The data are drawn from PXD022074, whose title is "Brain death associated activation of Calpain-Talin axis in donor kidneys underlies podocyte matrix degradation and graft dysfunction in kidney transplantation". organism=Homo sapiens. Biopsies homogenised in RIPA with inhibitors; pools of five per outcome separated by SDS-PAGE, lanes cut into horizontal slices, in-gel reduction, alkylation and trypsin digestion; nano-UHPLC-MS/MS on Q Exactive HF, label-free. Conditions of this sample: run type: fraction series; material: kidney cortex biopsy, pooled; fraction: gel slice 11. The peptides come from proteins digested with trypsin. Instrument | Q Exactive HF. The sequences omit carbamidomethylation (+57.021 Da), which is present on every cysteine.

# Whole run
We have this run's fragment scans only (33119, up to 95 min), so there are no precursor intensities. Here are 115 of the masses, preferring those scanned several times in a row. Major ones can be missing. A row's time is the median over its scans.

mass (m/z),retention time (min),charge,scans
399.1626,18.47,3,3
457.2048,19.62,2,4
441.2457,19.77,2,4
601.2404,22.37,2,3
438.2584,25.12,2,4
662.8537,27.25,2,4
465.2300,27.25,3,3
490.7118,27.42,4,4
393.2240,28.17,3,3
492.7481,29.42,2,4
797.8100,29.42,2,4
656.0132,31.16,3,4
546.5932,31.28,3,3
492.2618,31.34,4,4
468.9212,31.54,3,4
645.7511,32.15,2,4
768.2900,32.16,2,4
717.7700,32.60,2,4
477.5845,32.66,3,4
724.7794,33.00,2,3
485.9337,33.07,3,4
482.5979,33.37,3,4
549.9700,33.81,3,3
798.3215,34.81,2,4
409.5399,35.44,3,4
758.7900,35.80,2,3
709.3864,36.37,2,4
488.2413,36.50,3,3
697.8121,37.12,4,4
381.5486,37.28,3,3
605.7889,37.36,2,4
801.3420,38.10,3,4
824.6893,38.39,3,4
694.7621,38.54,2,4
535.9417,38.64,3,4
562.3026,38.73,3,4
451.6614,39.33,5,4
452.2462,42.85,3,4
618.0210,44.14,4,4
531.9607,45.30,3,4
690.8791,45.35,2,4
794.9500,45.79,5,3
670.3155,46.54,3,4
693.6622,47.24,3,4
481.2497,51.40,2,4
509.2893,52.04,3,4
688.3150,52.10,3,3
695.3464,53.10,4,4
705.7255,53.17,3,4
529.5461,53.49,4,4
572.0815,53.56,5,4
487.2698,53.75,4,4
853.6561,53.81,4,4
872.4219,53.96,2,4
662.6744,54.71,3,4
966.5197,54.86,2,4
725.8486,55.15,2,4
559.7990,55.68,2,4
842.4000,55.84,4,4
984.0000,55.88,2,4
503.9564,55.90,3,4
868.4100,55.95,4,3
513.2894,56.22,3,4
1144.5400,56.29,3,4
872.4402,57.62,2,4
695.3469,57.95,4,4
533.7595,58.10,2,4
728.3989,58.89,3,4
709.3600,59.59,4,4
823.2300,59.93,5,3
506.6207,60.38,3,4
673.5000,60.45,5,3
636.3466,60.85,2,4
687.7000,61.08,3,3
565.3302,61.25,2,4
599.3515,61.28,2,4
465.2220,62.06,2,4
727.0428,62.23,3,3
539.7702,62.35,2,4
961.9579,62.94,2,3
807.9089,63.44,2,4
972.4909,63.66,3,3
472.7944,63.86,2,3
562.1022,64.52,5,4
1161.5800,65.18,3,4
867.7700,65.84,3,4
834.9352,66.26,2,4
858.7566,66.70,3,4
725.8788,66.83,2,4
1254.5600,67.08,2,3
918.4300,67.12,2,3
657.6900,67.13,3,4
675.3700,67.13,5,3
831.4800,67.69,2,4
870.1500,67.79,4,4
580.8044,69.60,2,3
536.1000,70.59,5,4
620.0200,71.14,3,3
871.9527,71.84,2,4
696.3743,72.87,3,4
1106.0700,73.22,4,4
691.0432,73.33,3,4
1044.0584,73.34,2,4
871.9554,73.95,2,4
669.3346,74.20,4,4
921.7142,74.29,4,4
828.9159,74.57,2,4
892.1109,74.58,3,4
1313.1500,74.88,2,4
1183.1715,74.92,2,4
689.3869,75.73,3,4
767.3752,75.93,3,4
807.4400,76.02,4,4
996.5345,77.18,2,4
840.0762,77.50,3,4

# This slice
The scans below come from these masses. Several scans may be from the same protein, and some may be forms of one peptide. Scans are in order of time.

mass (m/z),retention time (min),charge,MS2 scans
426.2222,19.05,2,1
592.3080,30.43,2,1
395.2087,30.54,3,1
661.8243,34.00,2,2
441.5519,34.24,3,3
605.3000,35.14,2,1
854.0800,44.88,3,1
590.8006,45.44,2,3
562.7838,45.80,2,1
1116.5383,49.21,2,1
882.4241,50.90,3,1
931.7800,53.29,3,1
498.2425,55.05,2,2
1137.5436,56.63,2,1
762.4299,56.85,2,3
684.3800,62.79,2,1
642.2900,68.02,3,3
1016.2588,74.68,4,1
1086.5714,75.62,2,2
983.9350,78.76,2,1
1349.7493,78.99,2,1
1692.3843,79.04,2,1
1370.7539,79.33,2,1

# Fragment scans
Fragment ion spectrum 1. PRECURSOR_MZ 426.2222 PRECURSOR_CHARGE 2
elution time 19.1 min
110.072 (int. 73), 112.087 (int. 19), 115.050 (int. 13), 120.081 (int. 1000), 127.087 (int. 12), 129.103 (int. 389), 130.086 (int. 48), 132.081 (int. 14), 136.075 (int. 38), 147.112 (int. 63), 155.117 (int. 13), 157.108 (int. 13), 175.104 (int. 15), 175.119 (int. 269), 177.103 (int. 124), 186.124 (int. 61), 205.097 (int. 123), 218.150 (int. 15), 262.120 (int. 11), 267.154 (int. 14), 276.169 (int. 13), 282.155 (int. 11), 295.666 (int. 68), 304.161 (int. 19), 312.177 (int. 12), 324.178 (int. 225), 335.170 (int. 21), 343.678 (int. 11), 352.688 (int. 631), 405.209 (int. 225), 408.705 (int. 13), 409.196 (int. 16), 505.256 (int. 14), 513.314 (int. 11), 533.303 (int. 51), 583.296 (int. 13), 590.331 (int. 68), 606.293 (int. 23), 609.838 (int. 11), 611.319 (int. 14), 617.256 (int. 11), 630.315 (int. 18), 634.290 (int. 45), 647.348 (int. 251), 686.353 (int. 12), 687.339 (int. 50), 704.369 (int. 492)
Ranked matches:
* FGGGKTER - very high
Protein: Complement component C8 alpha chain (C8A, P07357)
Labelled peaks: 112.087 (R-NH3 immonium) | 115.050 (int(GG)) | 120.081 (F immonium) | 157.108 (y1-H2O) | 175.119 (y1) | 177.103 (a2) | 186.124 (int(GK)) | 205.097 (b2) | 262.120 (b3) | 267.154 (y4++) | 295.666 (y5++) | 304.161 (y2) | 324.178 (y6++) | 352.688 (y7++) | 405.209 (y3) | 533.303 (y4) | 590.331 (y5) | 630.315 (y6-NH3) | 647.348 (y6) | 686.353 (y7-H2O) | 687.339 (y7-NH3) | 704.369 (y7)

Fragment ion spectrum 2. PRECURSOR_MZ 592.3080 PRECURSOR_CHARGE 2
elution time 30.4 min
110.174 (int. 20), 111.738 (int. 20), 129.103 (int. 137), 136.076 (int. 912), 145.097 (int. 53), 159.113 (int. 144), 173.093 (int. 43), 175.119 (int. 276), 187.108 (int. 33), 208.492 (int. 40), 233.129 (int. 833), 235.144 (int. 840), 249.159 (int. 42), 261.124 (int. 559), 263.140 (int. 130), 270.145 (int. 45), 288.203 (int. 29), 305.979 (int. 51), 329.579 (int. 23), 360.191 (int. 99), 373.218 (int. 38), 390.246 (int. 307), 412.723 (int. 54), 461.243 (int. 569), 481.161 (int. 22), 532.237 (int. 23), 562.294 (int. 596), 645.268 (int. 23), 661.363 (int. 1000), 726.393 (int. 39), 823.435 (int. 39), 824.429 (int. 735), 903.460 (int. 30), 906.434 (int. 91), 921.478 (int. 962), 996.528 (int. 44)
Ranked matches:
* YVPYVGDSKR - very high
Protein: Inositol-3-phosphate synthase 1 (ISYNA1, Q9NPH2)
Labelled peaks: 136.076 (Y immonium) | 175.119 (y1) | 233.129 (int(PY-CO)) | 235.144 (a2) | 261.124 (int(PY)) | 263.140 (b2) | 360.191 (b3) | 373.218 (y3-NH3) | 390.246 (y3) | 461.243 (y8++) | 532.237 (int(PYVGD)) | 562.294 (y5) | 661.363 (y6) | 824.429 (y7) | 903.460 (y8-H2O) | 921.478 (y8)

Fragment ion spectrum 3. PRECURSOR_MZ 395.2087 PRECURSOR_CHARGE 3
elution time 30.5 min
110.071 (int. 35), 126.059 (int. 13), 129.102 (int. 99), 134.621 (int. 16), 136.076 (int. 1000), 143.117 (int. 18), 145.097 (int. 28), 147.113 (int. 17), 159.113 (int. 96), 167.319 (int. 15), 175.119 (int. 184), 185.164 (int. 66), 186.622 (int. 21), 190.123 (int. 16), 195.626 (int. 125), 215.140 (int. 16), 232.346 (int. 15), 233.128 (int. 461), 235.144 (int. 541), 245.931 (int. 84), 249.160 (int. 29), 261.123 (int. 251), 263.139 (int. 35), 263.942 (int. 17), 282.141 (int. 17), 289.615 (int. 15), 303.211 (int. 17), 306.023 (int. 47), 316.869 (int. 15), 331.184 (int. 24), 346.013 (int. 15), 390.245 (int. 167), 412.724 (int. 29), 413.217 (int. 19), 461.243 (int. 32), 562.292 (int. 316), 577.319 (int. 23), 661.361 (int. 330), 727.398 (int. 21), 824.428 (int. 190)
Same neutral mass as scan 2, in a different charge state and at about the same time. Shared peaks include scan 2's b2, y1, y3, y5, y6, y7 and y8++.
Ranked matches:
* YVPYVGDSKR - very high
Protein: Inositol-3-phosphate synthase 1 (ISYNA1, Q9NPH2)
Labelled peaks: 136.076 (Y immonium) | 175.119 (y1) | 186.622 (y3-H2O++) | 195.626 (y3++) | 233.128 (int(PY-CO)) | 235.144 (a2) | 261.123 (int(PY)) | 263.139 (b2) | 303.211 (y2) | 331.184 (y6++) | 390.245 (y3) | 461.243 (y8++) | 562.292 (y5) | 661.361 (y6) | 824.428 (y7)

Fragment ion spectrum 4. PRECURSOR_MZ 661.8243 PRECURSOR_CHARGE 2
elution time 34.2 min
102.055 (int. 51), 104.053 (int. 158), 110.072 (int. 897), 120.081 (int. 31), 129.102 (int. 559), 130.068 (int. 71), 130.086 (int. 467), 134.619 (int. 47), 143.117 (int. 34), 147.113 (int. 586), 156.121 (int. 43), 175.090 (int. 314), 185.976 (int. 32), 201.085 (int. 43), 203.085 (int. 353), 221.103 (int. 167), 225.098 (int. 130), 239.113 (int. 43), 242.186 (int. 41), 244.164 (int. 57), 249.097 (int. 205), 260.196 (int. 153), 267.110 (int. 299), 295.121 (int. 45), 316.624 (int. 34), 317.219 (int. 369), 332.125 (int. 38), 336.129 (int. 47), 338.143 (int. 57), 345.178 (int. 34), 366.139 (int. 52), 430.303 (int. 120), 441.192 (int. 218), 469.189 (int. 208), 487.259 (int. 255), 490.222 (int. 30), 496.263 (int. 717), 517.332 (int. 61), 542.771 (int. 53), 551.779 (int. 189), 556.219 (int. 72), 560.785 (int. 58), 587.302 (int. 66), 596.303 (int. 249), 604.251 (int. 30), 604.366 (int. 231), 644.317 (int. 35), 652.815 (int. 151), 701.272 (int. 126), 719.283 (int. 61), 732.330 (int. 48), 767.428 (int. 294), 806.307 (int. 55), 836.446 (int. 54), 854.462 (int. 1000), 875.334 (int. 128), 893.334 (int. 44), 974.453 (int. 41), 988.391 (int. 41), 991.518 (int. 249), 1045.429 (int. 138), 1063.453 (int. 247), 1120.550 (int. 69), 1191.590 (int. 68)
Ranked matches:
* MAEHSYSSLGLK - very high
Protein: Acyl-coenzyme A synthetase ACSM2A, mitochondrial (ACSM2A, Q08AH3) (or a close relative)
Labelled peaks: 102.055 (E immonium) | 104.053 (M immonium) | 110.072 (H immonium) | 129.102 (y1-H2O) | 130.086 (y1-NH3) | 147.113 (y1) | 175.090 (a2) | 201.085 (int(AE)) | 203.085 (b2) | 225.098 (int(HS)) | 239.113 (int(EH-CO)) | 242.186 (y2-H2O) | 249.097 (int(EH-H2O)) | 260.196 (y2) | 267.110 (int(EH)) | 317.219 (y3) | 332.125 (b3) | 338.143 (int(AEH)) | 345.178 (int(SSLG)) | 430.303 (y4) | 441.192 (a4) | 469.189 (b4) | 487.259 (y9-H2O++) | 496.263 (y9++) | 517.332 (y5) | 551.779 (y10-H2O++) | 556.219 (b5) | 560.785 (y10++) | 587.302 (y11-H2O++) | 596.303 (y11++) | 604.366 (y6) | 652.815 (p-H2O++) | 701.272 (b6-H2O) | 719.283 (b6) | 767.428 (y7) | 806.307 (b7) | 836.446 (y8-H2O) | 854.462 (y8) | 875.334 (b8-H2O) | 893.334 (b8) | 991.518 (y9) | 1045.429 (b10-H2O) | 1063.453 (b10) | 1120.550 (y10) | 1191.590 (y11)

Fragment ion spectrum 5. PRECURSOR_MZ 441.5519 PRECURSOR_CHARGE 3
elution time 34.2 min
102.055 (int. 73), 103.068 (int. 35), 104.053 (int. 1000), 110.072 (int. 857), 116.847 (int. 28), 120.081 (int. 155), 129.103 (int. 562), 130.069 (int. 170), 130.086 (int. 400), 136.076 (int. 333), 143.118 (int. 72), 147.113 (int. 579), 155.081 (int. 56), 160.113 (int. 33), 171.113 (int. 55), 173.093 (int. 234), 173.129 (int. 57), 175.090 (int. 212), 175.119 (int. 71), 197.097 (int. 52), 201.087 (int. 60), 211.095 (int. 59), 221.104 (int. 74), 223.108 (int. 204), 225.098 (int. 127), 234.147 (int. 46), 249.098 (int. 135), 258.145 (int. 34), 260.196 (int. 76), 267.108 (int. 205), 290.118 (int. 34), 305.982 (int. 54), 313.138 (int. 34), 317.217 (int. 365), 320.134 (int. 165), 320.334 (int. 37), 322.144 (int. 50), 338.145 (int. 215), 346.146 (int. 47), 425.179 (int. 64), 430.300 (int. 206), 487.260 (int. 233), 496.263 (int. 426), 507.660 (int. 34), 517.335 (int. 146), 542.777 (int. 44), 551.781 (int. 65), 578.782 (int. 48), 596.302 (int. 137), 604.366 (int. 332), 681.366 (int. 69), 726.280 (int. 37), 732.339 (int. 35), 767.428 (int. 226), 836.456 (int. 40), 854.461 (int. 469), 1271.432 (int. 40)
Same neutral mass as scan 4, at another charge and at about the same time. Recurring here: that scan's y3, y4, y5, y6, y7, y8, y9++ and y11++.
Ranked matches:
* MAEHSYSSLGLK - very high
Protein: Acyl-coenzyme A synthetase ACSM2A, mitochondrial (ACSM2A, Q08AH3) (or a close relative)
Labelled peaks: 102.055 (E immonium) | 104.053 (M immonium) | 110.072 (H immonium) | 129.103 (y1-H2O) | 130.086 (y1-NH3) | 136.076 (Y immonium) | 143.118 (int(LG-CO)) | 147.113 (y1) | 171.113 (int(LG)) | 173.093 (int(AE-CO)) | 175.090 (a2) | 201.087 (int(AE)) | 225.098 (int(HS)) | 249.098 (int(EH-H2O)) | 258.145 (int(SLG)) | 260.196 (y2) | 267.108 (int(EH)) | 317.217 (y3) | 320.134 (int(AEH-H2O)) | 338.145 (int(AEH)) | 425.179 (int(AEHS)) | 430.300 (y4) | 487.260 (y9-H2O++) | 496.263 (y9++) | 517.335 (y5) | 551.781 (y10-H2O++) | 596.302 (y11++) | 604.366 (y6) | 767.428 (y7) | 836.456 (y8-H2O) | 854.461 (y8)

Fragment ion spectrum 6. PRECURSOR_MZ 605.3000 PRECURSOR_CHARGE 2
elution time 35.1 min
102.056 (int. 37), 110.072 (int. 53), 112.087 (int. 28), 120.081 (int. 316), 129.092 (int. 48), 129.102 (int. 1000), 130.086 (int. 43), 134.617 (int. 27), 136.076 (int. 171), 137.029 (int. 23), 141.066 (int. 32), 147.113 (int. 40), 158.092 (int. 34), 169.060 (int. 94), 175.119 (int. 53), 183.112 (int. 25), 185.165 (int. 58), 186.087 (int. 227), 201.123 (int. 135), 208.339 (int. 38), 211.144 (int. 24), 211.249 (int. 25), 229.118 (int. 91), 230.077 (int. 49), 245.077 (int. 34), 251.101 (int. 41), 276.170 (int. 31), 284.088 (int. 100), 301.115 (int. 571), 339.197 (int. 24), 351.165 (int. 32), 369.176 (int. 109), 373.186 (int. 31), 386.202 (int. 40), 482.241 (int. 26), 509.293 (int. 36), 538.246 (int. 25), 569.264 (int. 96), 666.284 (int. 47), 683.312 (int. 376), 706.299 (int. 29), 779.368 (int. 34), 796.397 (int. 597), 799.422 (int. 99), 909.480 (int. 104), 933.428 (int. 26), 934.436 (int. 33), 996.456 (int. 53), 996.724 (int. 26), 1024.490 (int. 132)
Ranked matches:
* ANDIINSSGYR - high
Protein: Acyl-coenzyme A synthetase ACSM2A, mitochondrial (ACSM2A, Q08AH3)
Labelled peaks: 112.087 (R-NH3 immonium) | 136.076 (Y immonium) | 158.092 (a2) | 169.060 (b2-NH3) | 175.119 (y1) | 186.087 (b2) | 201.123 (int(DI-CO)) | 229.118 (int(DI)) | 230.077 (int(ND)) | 284.088 (b3-NH3) | 301.115 (b3) | 482.241 (y4) | 569.264 (y5) | 666.284 (y6-NH3) | 683.312 (y6) | 779.368 (y7-NH3) | 796.397 (y7) | 909.480 (y8)

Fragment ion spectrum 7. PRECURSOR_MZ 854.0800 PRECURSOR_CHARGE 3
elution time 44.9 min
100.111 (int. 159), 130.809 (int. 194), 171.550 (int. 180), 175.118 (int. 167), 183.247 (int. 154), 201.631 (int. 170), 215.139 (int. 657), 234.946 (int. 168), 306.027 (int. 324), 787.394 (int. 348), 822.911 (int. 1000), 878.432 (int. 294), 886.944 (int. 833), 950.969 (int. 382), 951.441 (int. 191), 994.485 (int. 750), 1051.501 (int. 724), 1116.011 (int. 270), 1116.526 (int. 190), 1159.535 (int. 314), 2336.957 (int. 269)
Ranked matches:
* ELSENSQQAANVLSGACGLQRGDR - high
Protein: Acyl-coenzyme A synthetase ACSM2A, mitochondrial (ACSM2A, Q08AH3)
Labelled peaks: 175.118 (y1) | 215.139 (a2) | 787.394 (y15++) | 822.911 (y16++) | 878.432 (y17-NH3++) | 886.944 (y17++) | 950.969 (y18++) | 994.485 (y19++) | 1051.501 (y20++) | 1159.535 (y22++)

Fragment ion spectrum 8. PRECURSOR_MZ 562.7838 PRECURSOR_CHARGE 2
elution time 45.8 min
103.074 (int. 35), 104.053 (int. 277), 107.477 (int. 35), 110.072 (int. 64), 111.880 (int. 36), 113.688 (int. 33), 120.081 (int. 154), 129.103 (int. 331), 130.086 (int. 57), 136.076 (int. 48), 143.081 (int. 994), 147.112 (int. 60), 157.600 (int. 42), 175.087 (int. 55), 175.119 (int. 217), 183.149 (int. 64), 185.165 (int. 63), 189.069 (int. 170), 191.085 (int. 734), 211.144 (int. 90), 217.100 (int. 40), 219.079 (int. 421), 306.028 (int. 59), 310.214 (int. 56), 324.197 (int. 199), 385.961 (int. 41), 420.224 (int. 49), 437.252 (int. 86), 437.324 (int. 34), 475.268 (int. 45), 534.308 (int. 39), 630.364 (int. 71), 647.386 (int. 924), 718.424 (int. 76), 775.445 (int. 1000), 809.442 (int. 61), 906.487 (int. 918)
Ranked matches:
* SMMGAPIVYR - very high
Protein: Acyl-coenzyme A synthetase ACSM2A, mitochondrial (ACSM2A, Q08AH3) (or a close relative)
Labelled peaks: 104.053 (M immonium) | 136.076 (Y immonium) | 175.119 (y1) | 183.149 (int(PI-CO)) | 189.069 (int(MG)) | 191.085 (a2) | 211.144 (int(PI)) | 219.079 (b2) | 310.214 (int(PIV)) | 324.197 (y5++) | 420.224 (y3-NH3) | 437.252 (y3) | 630.364 (y5-NH3) | 647.386 (y5) | 718.424 (y6) | 775.445 (y7) | 906.487 (y8)

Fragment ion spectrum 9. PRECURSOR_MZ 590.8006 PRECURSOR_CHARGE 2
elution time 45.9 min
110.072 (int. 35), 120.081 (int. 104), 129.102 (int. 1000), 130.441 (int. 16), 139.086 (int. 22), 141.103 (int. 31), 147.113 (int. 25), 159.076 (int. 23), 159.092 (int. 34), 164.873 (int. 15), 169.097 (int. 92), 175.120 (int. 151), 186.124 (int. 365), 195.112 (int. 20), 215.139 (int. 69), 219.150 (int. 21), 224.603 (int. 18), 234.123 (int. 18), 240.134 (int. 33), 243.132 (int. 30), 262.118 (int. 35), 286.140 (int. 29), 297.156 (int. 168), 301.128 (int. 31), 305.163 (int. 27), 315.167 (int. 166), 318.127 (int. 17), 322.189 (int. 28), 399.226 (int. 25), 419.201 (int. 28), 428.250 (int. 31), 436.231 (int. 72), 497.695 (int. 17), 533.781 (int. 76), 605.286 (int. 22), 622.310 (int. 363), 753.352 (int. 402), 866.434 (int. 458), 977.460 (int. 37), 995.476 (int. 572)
Ranked matches:
* GKELMWNFR - very high
Protein: Acyl-coenzyme A synthetase ACSM2A, mitochondrial (ACSM2A, Q08AH3) (or a close relative)
Labelled peaks: 120.081 (F immonium) | 159.092 (W immonium) | 169.097 (b2-NH3) | 175.120 (y1) | 186.124 (b2) | 215.139 (int(EL-CO)) | 234.123 (int(NF-CO)) | 243.132 (int(EL)) | 262.118 (int(NF)) | 297.156 (b3-H2O) | 301.128 (int(WN)) | 305.163 (y2-NH3) | 315.167 (b3) | 318.127 (int(MW)) | 322.189 (y2) | 419.201 (y3-NH3) | 428.250 (b4) | 436.231 (y3) | 605.286 (y4-NH3) | 622.310 (y4) | 753.352 (y5) | 866.434 (y6) | 977.460 (y7-H2O) | 995.476 (y7)

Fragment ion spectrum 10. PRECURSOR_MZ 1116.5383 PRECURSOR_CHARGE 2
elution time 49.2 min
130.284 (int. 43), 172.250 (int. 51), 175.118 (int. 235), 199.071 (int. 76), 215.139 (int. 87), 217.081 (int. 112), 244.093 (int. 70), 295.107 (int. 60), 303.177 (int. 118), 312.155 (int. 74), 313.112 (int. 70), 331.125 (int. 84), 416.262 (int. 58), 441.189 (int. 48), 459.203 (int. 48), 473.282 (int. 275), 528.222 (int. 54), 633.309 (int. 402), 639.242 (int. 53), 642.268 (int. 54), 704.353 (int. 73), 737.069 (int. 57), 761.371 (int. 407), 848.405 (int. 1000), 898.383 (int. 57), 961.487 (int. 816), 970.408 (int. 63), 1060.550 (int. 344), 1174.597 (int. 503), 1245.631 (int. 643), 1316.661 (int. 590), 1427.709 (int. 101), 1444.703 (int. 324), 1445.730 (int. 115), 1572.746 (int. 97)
Ranked matches:
* ELSENSQQAANVLSGACGLQR - very high
Protein: Acyl-coenzyme A synthetase ACSM2A, mitochondrial (ACSM2A, Q08AH3)
Labelled peaks: 175.118 (y1) | 199.071 (int(SE-H2O)) | 215.139 (a2) | 217.081 (int(SE)) | 244.093 (int(EN)) | 303.177 (y2) | 312.155 (b3-H2O) | 313.112 (int(SEN-H2O)) | 331.125 (int(SEN)) | 416.262 (y3) | 459.203 (b4) | 473.282 (y4) | 633.309 (y5) | 642.268 (b6-H2O) | 704.353 (y6) | 761.371 (y7) | 848.405 (y8) | 898.383 (b8-H2O) | 961.487 (y9) | 970.408 (b9-NH3) | 1060.550 (y10) | 1174.597 (y11) | 1245.631 (y12) | 1316.661 (y13) | 1427.709 (y14-NH3)

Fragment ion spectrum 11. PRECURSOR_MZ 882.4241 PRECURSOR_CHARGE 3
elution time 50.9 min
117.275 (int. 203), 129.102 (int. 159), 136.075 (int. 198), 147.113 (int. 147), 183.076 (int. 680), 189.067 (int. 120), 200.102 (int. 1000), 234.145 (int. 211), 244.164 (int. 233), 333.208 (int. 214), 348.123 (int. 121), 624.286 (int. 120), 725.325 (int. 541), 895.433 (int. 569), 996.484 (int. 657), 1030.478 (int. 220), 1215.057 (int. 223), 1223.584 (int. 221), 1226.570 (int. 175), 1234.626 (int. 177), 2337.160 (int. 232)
Ranked matches:
* AQTGLDIRESYGQTETGLTCMVSK - high
Protein: Acyl-coenzyme A synthetase ACSM2A, mitochondrial (ACSM2A, Q08AH3)
Labelled peaks: 129.102 (y1-H2O) | 136.075 (Y immonium) | 147.113 (y1) | 183.076 (b2-NH3) | 200.102 (b2) | 234.145 (y2) | 333.208 (y3) | 624.286 (y5) | 725.325 (y6) | 895.433 (y8) | 996.484 (y9) | 1030.478 (y18++) | 1215.057 (y22-NH3++) | 1223.584 (y22++) | 1226.570 (y11) | 1234.626 (b11)

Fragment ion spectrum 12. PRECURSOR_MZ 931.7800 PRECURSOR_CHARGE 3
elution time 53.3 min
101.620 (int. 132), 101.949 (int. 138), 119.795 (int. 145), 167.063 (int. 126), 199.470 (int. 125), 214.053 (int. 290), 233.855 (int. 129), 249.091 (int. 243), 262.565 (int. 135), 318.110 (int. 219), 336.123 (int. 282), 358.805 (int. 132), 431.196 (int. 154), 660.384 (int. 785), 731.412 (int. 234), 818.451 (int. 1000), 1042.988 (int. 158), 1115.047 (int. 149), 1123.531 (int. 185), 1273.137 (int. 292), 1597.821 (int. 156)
Ranked matches:
* TM(+15.99)SIVSYNHLGNNDGENLSAPLQFR - high
Protein: Inositol-3-phosphate synthase 1 (ISYNA1, Q9NPH2)
Labelled peaks: 249.091 (b2) | 318.110 (b3-H2O) | 336.123 (b3) | 431.196 (b4-H2O) | 660.384 (y5) | 731.412 (y6) | 818.451 (y7) | 1123.531 (y20++) | 1273.137 (y23++)

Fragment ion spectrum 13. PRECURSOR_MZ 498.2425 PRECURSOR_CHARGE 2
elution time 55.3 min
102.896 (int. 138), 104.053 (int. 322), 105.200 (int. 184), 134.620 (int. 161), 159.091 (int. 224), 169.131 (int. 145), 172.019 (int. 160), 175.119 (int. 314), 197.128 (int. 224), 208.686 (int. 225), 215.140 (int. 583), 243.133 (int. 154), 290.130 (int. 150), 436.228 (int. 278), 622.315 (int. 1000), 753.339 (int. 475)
Against scan 9, the neutral mass is about 185.12 Da lighter. Recurring here: that scan's y1, y3, y4 and y5. Shifted by that mass: that scan's b4 to 243.133 (b2 here).
Ranked matches:
* ELMWNFR - very high
Protein: Acyl-coenzyme A synthetase ACSM2A, mitochondrial (ACSM2A, Q08AH3) (or a close relative)
Labelled peaks: 104.053 (M immonium) | 159.091 (W immonium) | 175.119 (y1) | 215.140 (a2) | 243.133 (b2) | 436.228 (y3) | 622.315 (y4) | 753.339 (y5)

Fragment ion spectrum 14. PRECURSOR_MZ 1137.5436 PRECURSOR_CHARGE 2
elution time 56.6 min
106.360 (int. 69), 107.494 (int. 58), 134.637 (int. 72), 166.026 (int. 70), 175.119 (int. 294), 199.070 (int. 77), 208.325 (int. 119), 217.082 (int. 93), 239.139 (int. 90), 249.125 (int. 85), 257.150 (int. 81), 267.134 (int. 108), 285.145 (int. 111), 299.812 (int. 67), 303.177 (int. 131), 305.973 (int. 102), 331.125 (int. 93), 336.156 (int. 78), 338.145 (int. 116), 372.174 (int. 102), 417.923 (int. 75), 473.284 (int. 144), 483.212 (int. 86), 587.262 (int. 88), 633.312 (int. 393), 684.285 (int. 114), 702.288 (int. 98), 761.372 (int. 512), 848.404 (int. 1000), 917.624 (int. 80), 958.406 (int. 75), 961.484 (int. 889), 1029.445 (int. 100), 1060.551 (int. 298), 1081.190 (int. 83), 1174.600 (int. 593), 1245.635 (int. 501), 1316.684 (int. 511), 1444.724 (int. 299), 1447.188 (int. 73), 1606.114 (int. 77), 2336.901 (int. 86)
Against scan 10, the neutral mass is about 42.01 Da heavier. The peaks in common include scan 10's y5, y7, y8, y9, y10, y11, y12 and y13.
Ranked matches:
* (+42.01)-ELSENSQQAANVLSGACGLQR - moderate
Protein: Acyl-coenzyme A synthetase ACSM2A, mitochondrial (ACSM2A, Q08AH3), if the peptide is right
Labelled peaks: 175.119 (y1) | 199.070 (int(SE-H2O)) | 217.082 (int(SE)) | 257.150 (a2) | 267.134 (b2-H2O) | 285.145 (b2) | 303.177 (y2) | 331.125 (int(SEN)) | 372.174 (b3) | 473.284 (y4) | 483.212 (b4-H2O) | 633.312 (y5) | 684.285 (b6-H2O) | 702.288 (b6) | 761.372 (y7) | 848.404 (y8) | 958.406 (b8) | 961.484 (y9) | 1029.445 (b9) | 1060.551 (y10) | 1174.600 (y11) | 1245.635 (y12) | 1316.684 (y13) | 1444.724 (y14)

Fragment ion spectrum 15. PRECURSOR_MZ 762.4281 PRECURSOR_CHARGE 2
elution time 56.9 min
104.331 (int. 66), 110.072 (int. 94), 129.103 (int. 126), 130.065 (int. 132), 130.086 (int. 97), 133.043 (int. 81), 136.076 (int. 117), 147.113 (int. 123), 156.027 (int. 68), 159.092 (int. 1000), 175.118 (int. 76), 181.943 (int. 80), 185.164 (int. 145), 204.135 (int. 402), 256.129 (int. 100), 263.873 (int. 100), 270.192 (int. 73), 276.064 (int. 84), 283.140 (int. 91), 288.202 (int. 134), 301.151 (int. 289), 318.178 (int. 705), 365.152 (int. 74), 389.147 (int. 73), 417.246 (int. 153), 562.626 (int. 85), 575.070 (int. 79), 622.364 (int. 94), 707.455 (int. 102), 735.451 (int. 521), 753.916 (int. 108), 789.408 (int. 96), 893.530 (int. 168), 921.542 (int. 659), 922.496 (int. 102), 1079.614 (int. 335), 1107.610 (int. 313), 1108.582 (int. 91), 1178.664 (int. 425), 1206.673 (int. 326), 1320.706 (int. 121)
Ranked matches:
* RLPSPALWWVNGK - very high
Protein: Acyl-coenzyme A synthetase ACSM2A, mitochondrial (ACSM2A, Q08AH3) (or a close relative)
Labelled peaks: 129.103 (y1-H2O) | 130.086 (y1-NH3) | 147.113 (y1) | 159.092 (W immonium) | 204.135 (y2) | 256.129 (int(SPA)) | 270.192 (b2) | 301.151 (y3-NH3) | 318.178 (y3) | 417.246 (y4) | 622.364 (b6) | 707.455 (a7) | 735.451 (b7) | 753.916 (p-NH3++) | 789.408 (y6) | 893.530 (a8) | 921.542 (b8) | 1079.614 (a9) | 1107.610 (b9) | 1206.673 (b10) | 1320.706 (b11)

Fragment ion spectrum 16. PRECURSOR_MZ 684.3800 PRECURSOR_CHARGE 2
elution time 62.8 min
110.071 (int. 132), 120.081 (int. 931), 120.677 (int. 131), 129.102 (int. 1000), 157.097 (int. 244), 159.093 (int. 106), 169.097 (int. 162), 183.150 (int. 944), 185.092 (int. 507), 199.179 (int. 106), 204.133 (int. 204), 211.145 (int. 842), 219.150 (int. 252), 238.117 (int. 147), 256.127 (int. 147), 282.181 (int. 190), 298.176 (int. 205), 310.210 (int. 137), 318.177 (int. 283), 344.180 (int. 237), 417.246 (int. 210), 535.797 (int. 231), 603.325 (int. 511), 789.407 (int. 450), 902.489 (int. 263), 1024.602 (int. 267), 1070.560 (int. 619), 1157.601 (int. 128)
Compared with scan 15, this peptide measures about 156.10 Da lighter. Shared peaks include scan 15's y2, y3, y4 and y6.
Ranked matches:
* LPSPALWWVNGK - very high
Protein: Acyl-coenzyme A synthetase ACSM2A, mitochondrial (ACSM2A, Q08AH3) (or a close relative)
Labelled peaks: 129.102 (y1-H2O) | 157.097 (int(PS-CO)) | 159.093 (W immonium) | 169.097 (int(PA)) | 183.150 (a2) | 185.092 (int(PS)) | 204.133 (y2) | 211.145 (b2) | 238.117 (int(SPA-H2O)) | 256.127 (int(SPA)) | 282.181 (int(PAL)) | 298.176 (b3) | 318.177 (y3) | 417.246 (y4) | 535.797 (y9++) | 603.325 (y5) | 789.407 (y6) | 902.489 (y7) | 1157.601 (y10)

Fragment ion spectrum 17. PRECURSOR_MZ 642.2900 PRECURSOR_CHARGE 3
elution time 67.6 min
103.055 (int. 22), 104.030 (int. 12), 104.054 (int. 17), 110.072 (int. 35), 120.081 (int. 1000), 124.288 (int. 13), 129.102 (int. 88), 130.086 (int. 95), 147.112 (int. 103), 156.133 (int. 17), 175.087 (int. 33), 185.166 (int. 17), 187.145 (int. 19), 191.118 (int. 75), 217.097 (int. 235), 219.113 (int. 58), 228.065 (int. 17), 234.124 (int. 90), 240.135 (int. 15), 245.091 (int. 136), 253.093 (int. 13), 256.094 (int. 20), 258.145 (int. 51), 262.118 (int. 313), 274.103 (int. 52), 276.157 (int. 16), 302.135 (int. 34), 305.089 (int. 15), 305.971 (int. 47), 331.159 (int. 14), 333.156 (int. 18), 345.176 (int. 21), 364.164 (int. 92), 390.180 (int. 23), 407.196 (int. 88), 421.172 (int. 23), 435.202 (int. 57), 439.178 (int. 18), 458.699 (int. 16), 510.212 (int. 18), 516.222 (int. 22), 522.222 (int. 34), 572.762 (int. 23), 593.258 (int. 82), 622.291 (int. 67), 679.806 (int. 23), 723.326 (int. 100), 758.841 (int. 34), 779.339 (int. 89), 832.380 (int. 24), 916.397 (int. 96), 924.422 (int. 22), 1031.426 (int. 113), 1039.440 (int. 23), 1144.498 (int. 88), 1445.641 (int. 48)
Ranked matches:
* FNFASDVLDHWADMEK - very high
Protein: Acyl-coenzyme A synthetase ACSM2A, mitochondrial (ACSM2A, Q08AH3) (or a close relative)
Labelled peaks: 104.054 (M immonium) | 110.072 (H immonium) | 120.081 (F immonium) | 129.102 (y1-H2O) | 130.086 (y1-NH3) | 147.112 (y1) | 191.118 (int(FA-CO)) | 219.113 (int(FA)) | 234.124 (a2) | 245.091 (b2-NH3) | 253.093 (int(DH)) | 256.094 (int(ASD-H2O)) | 258.145 (y2-H2O) | 262.118 (b2) | 274.103 (int(ASD)) | 276.157 (y2) | 302.135 (int(SDV)) | 333.156 (int(NFA)) | 390.180 (y6++) | 407.196 (y3) | 421.172 (int(FASD)) | 458.699 (y7++) | 510.212 (int(DHWA)) | 516.222 (y8++) | 522.222 (y4) | 572.762 (y9++) | 593.258 (y5) | 622.291 (y10++) | 679.806 (y11++) | 723.326 (y12++) | 758.841 (y13++) | 779.339 (y6) | 832.380 (y14++) | 916.397 (y7) | 1031.426 (y8) | 1144.498 (y9) | 1445.641 (y12)

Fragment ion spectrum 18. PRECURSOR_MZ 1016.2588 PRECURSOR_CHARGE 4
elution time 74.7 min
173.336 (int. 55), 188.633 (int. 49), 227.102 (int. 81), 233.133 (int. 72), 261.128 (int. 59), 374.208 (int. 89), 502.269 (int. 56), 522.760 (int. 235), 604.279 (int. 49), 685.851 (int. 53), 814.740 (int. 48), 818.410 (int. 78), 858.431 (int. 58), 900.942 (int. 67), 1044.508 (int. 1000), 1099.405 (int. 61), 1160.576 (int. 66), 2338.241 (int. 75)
Ranked matches:
* M(+15.99)LLQQDLSSYKFPHLQNCVTVGESLLPETLENWR - low
Protein: Acyl-coenzyme A synthetase ACSM2A, mitochondrial (ACSM2A, Q08AH3), if the peptide is right
Labelled peaks: 227.102 (int(PE)) | 233.133 (a2) | 261.128 (b2) | 374.208 (b3) | 502.269 (b4) | 522.760 (y8++) | 604.279 (y4) | 818.410 (y6) | 858.431 (b7) | 900.942 (b15-NH3++) | 1044.508 (y8)

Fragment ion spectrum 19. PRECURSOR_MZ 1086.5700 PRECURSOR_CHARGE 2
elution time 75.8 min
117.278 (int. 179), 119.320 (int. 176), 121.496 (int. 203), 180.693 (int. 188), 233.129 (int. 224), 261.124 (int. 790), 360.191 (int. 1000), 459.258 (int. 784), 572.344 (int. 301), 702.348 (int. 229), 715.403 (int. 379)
Ranked matches:
* (+42.01)-AFVVLASQFLSHDPEQLTK - low
Protein: Acyl-coenzyme A synthetase ACSM2A, mitochondrial (ACSM2A, Q08AH3), if the peptide is right
Labelled peaks: 233.129 (a2) | 261.124 (b2) | 360.191 (b3) | 459.258 (b4) | 572.344 (b5) | 715.403 (y6)

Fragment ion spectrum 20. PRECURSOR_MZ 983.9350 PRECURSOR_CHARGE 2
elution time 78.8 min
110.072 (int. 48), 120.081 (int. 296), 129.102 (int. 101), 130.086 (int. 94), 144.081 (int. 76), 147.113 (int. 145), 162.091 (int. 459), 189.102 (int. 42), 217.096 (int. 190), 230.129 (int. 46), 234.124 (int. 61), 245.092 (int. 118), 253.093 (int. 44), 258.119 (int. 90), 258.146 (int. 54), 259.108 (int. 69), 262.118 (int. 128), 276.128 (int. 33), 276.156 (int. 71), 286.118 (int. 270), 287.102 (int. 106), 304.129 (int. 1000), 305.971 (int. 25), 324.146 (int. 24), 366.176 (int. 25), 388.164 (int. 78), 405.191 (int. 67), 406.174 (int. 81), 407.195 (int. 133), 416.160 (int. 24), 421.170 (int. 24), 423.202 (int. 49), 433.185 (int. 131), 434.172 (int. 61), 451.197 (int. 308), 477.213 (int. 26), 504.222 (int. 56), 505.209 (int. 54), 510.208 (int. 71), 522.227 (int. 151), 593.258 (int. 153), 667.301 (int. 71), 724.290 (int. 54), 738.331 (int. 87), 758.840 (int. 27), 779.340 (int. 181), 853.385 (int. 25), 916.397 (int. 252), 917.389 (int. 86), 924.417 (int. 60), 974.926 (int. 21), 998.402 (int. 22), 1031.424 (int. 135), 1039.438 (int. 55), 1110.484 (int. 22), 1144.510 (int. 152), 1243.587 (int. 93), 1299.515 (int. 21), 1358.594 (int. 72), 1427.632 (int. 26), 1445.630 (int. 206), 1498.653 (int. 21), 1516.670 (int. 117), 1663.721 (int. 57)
Ranked matches:
* (+42.01)-FNFASDVLDHWADMEK - low
Protein: Acyl-coenzyme A synthetase ACSM2A, mitochondrial (ACSM2A, Q08AH3) (or a close relative), if the peptide is right
Labelled peaks: 110.072 (H immonium) | 120.081 (F immonium) | 129.102 (y1-H2O) | 130.086 (y1-NH3) | 147.113 (y1) | 162.091 (a1) | 234.124 (int(NF-CO)) | 253.093 (int(DH)) | 258.146 (y2-H2O) | 262.118 (int(NF)) | 276.156 (y2) | 286.118 (b2-H2O) | 287.102 (b2-NH3) | 304.129 (b2) | 324.146 (int(HW)) | 366.176 (int(LDH)) | 407.195 (y3) | 421.170 (int(FASD)) | 423.202 (a3) | 433.185 (b3-H2O) | 434.172 (b3-NH3) | 451.197 (b3) | 504.222 (b4-H2O) | 505.209 (b4-NH3) | 510.208 (int(DHWA)) | 522.227 (b4) | 593.258 (y5) | 724.290 (b6) | 758.840 (y13++) | 779.340 (y6) | 916.397 (y7) | 974.926 (p-H2O++) | 1031.424 (y8) | 1144.510 (y9) | 1243.587 (y10) | 1358.594 (y11) | 1427.632 (b12-H2O) | 1445.630 (b12) | 1498.653 (y13-H2O) | 1516.670 (y13) | 1663.721 (y14)

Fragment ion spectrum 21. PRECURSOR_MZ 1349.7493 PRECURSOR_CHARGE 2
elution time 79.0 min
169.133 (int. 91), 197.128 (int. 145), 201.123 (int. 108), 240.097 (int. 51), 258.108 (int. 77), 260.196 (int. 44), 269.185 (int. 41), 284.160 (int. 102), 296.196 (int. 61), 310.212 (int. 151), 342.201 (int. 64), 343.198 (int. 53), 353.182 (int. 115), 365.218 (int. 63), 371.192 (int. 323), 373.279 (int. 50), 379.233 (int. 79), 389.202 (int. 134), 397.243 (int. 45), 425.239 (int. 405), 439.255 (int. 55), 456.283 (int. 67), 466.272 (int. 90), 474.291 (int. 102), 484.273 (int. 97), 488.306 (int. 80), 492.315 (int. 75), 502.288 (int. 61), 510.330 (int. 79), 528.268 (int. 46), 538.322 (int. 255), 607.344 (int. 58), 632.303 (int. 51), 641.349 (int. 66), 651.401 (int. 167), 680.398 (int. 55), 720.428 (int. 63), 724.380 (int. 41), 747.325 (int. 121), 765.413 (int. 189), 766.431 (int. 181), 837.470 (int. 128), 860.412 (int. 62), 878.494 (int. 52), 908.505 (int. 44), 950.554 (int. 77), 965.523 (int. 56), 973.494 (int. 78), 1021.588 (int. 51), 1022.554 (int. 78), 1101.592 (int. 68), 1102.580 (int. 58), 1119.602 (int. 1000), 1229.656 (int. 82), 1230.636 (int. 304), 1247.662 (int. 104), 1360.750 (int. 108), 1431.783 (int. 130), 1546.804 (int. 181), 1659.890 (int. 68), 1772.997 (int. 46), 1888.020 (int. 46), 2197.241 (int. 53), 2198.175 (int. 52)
Ranked matches:
* ISTSLPVLDLIDAIQPGSINYDLLK - very high
Protein: Plastin-2 (LCP1, P13796)
Labelled peaks: 169.133 (int(PV-CO)) | 197.128 (int(PV)) | 201.123 (b2) | 260.196 (y2) | 284.160 (b3-H2O) | 310.212 (int(LPV)) | 342.201 (int(LDL)) | 371.192 (b4-H2O) | 373.279 (y3) | 389.202 (b4) | 397.243 (int(SLPV)) | 425.239 (int(PVLD)) | 474.291 (a5) | 484.273 (b5-H2O) | 488.306 (y4) | 502.288 (b5) | 538.322 (int(PVLDL)) | 632.303 (int(PGSINY)) | 680.398 (b7-H2O) | 765.413 (y6) | 878.494 (y7) | 908.505 (b9-H2O) | 965.523 (y8) | 1021.588 (b10-H2O) | 1022.554 (y9) | 1101.592 (y10-H2O) | 1102.580 (y10-NH3) | 1119.602 (y10) | 1229.656 (y11-H2O) | 1230.636 (y11-NH3) | 1247.662 (y11) | 1360.750 (y12) | 1431.783 (y13) | 1546.804 (y14) | 1659.890 (y15) | 1772.997 (y16) | 1888.020 (y17) | 2197.241 (y20)

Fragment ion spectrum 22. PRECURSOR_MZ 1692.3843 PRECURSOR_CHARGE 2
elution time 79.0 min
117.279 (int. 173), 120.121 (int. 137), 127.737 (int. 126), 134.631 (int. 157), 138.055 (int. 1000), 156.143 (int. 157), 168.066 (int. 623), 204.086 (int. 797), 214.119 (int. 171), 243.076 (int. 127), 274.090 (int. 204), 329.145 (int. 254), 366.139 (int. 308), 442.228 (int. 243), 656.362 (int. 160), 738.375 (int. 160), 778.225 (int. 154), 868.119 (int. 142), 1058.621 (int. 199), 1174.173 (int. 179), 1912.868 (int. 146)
Ranked matches:
* NVDLLTPLATQLTYEGLIDEIYGIQNSYVK - low
Protein: Vacuolar protein sorting-associated protein 33A (VPS33A, Q96AX1), if the peptide is right
Labelled peaks: 214.119 (b2) | 329.145 (b3) | 442.228 (b4) | 656.362 (b6) | 738.375 (y6)

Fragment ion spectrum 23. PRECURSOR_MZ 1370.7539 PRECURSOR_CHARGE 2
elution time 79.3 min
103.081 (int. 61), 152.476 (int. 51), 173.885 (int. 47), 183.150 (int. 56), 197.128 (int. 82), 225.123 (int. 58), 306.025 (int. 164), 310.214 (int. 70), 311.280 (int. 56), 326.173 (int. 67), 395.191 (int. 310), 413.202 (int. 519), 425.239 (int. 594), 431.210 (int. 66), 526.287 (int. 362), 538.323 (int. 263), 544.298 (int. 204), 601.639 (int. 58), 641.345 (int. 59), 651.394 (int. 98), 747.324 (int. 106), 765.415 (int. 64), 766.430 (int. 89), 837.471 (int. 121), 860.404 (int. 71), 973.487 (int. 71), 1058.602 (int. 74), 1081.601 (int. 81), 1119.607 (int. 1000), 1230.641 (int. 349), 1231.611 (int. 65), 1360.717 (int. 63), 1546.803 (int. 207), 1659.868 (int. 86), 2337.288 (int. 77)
Ranked matches:
* (+42.01)-ISTSLPVLDLIDAIQPGSINYDLLK - low
Protein: Plastin-2 (LCP1, P13796), if the peptide is right
Labelled peaks: 197.128 (int(PV)) | 225.123 (b2-H2O) | 326.173 (b3-H2O) | 413.202 (b4-H2O) | 425.239 (int(PVLD)) | 431.210 (b4) | 526.287 (b5-H2O) | 538.323 (int(PVLDL)) | 544.298 (b5) | 641.345 (b6) | 765.415 (y6) | 1081.601 (b10) | 1119.607 (y10) | 1230.641 (y11-NH3) | 1360.717 (y12) | 1546.803 (y14) | 1659.868 (y15)

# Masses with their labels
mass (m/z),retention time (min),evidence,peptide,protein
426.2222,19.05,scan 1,FGGGKTER,C8A
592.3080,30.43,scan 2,YVPYVGDSKR,ISYNA1
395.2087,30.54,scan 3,YVPYVGDSKR,ISYNA1
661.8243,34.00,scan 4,MAEHSYSSLGLK,ACSM2A (or a close relative)
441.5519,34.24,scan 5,MAEHSYSSLGLK,ACSM2A (or a close relative)
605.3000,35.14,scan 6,ANDIINSSGYR,ACSM2A
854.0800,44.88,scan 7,ELSENSQQAANVLSGACGLQRGDR,ACSM2A
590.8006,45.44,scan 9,GKELMWNFR,ACSM2A (or a close relative)
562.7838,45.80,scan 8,SMMGAPIVYR,ACSM2A (or a close relative)
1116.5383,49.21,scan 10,ELSENSQQAANVLSGACGLQR,ACSM2A
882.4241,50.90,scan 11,AQTGLDIRESYGQTETGLTCMVSK,ACSM2A
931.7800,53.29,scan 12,TM(+15.99)SIVSYNHLGNNDGENLSAPLQFR,ISYNA1
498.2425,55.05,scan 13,ELMWNFR,ACSM2A (or a close relative)
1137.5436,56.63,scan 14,(+42.01)-ELSENSQQAANVLSGACGLQR (uncertain),"ACSM2A, if the peptide is right"
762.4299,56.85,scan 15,RLPSPALWWVNGK,ACSM2A (or a close relative)
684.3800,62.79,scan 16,LPSPALWWVNGK,ACSM2A (or a close relative)
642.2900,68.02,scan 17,FNFASDVLDHWADMEK,ACSM2A (or a close relative)
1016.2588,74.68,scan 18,M(+15.99)LLQQDLSSYKFPHLQNCVTVGESLLPETLENWR (uncertain),"ACSM2A, if the peptide is right"
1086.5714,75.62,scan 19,(+42.01)-AFVVLASQFLSHDPEQLTK (only a guess),"ACSM2A, if the peptide is right"
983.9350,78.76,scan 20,(+42.01)-FNFASDVLDHWADMEK (only a guess),"ACSM2A (or a close relative), if the peptide is right"
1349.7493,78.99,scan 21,ISTSLPVLDLIDAIQPGSINYDLLK,LCP1
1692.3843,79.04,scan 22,NVDLLTPLATQLTYEGLIDEIYGIQNSYVK (uncertain),"VPS33A, if the peptide is right"
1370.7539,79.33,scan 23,(+42.01)-ISTSLPVLDLIDAIQPGSINYDLLK (only a guess),"LCP1, if the peptide is right"

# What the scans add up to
- Scans 2, 3 and 12: 2 peptides of Inositol-3-phosphate synthase 1 (ISYNA1, Q9NPH2). These scans cover residues 326-350 and 385-394 of its 558 residues.
- Scans 4, 5, 6, 7, 8, 9, 10, 11, 13, 15, 16 and 17: 11 peptides of Acyl-coenzyme A synthetase ACSM2A, mitochondrial (ACSM2A, Q08AH3). These scans cover residues 44-59, 63-108, 230-241, 307-316, 351-374 and 462-472 of its 577 residues. 7 of the peptides could also come from a close relative. Scans 14, 18, 19 and 20 may belong here too.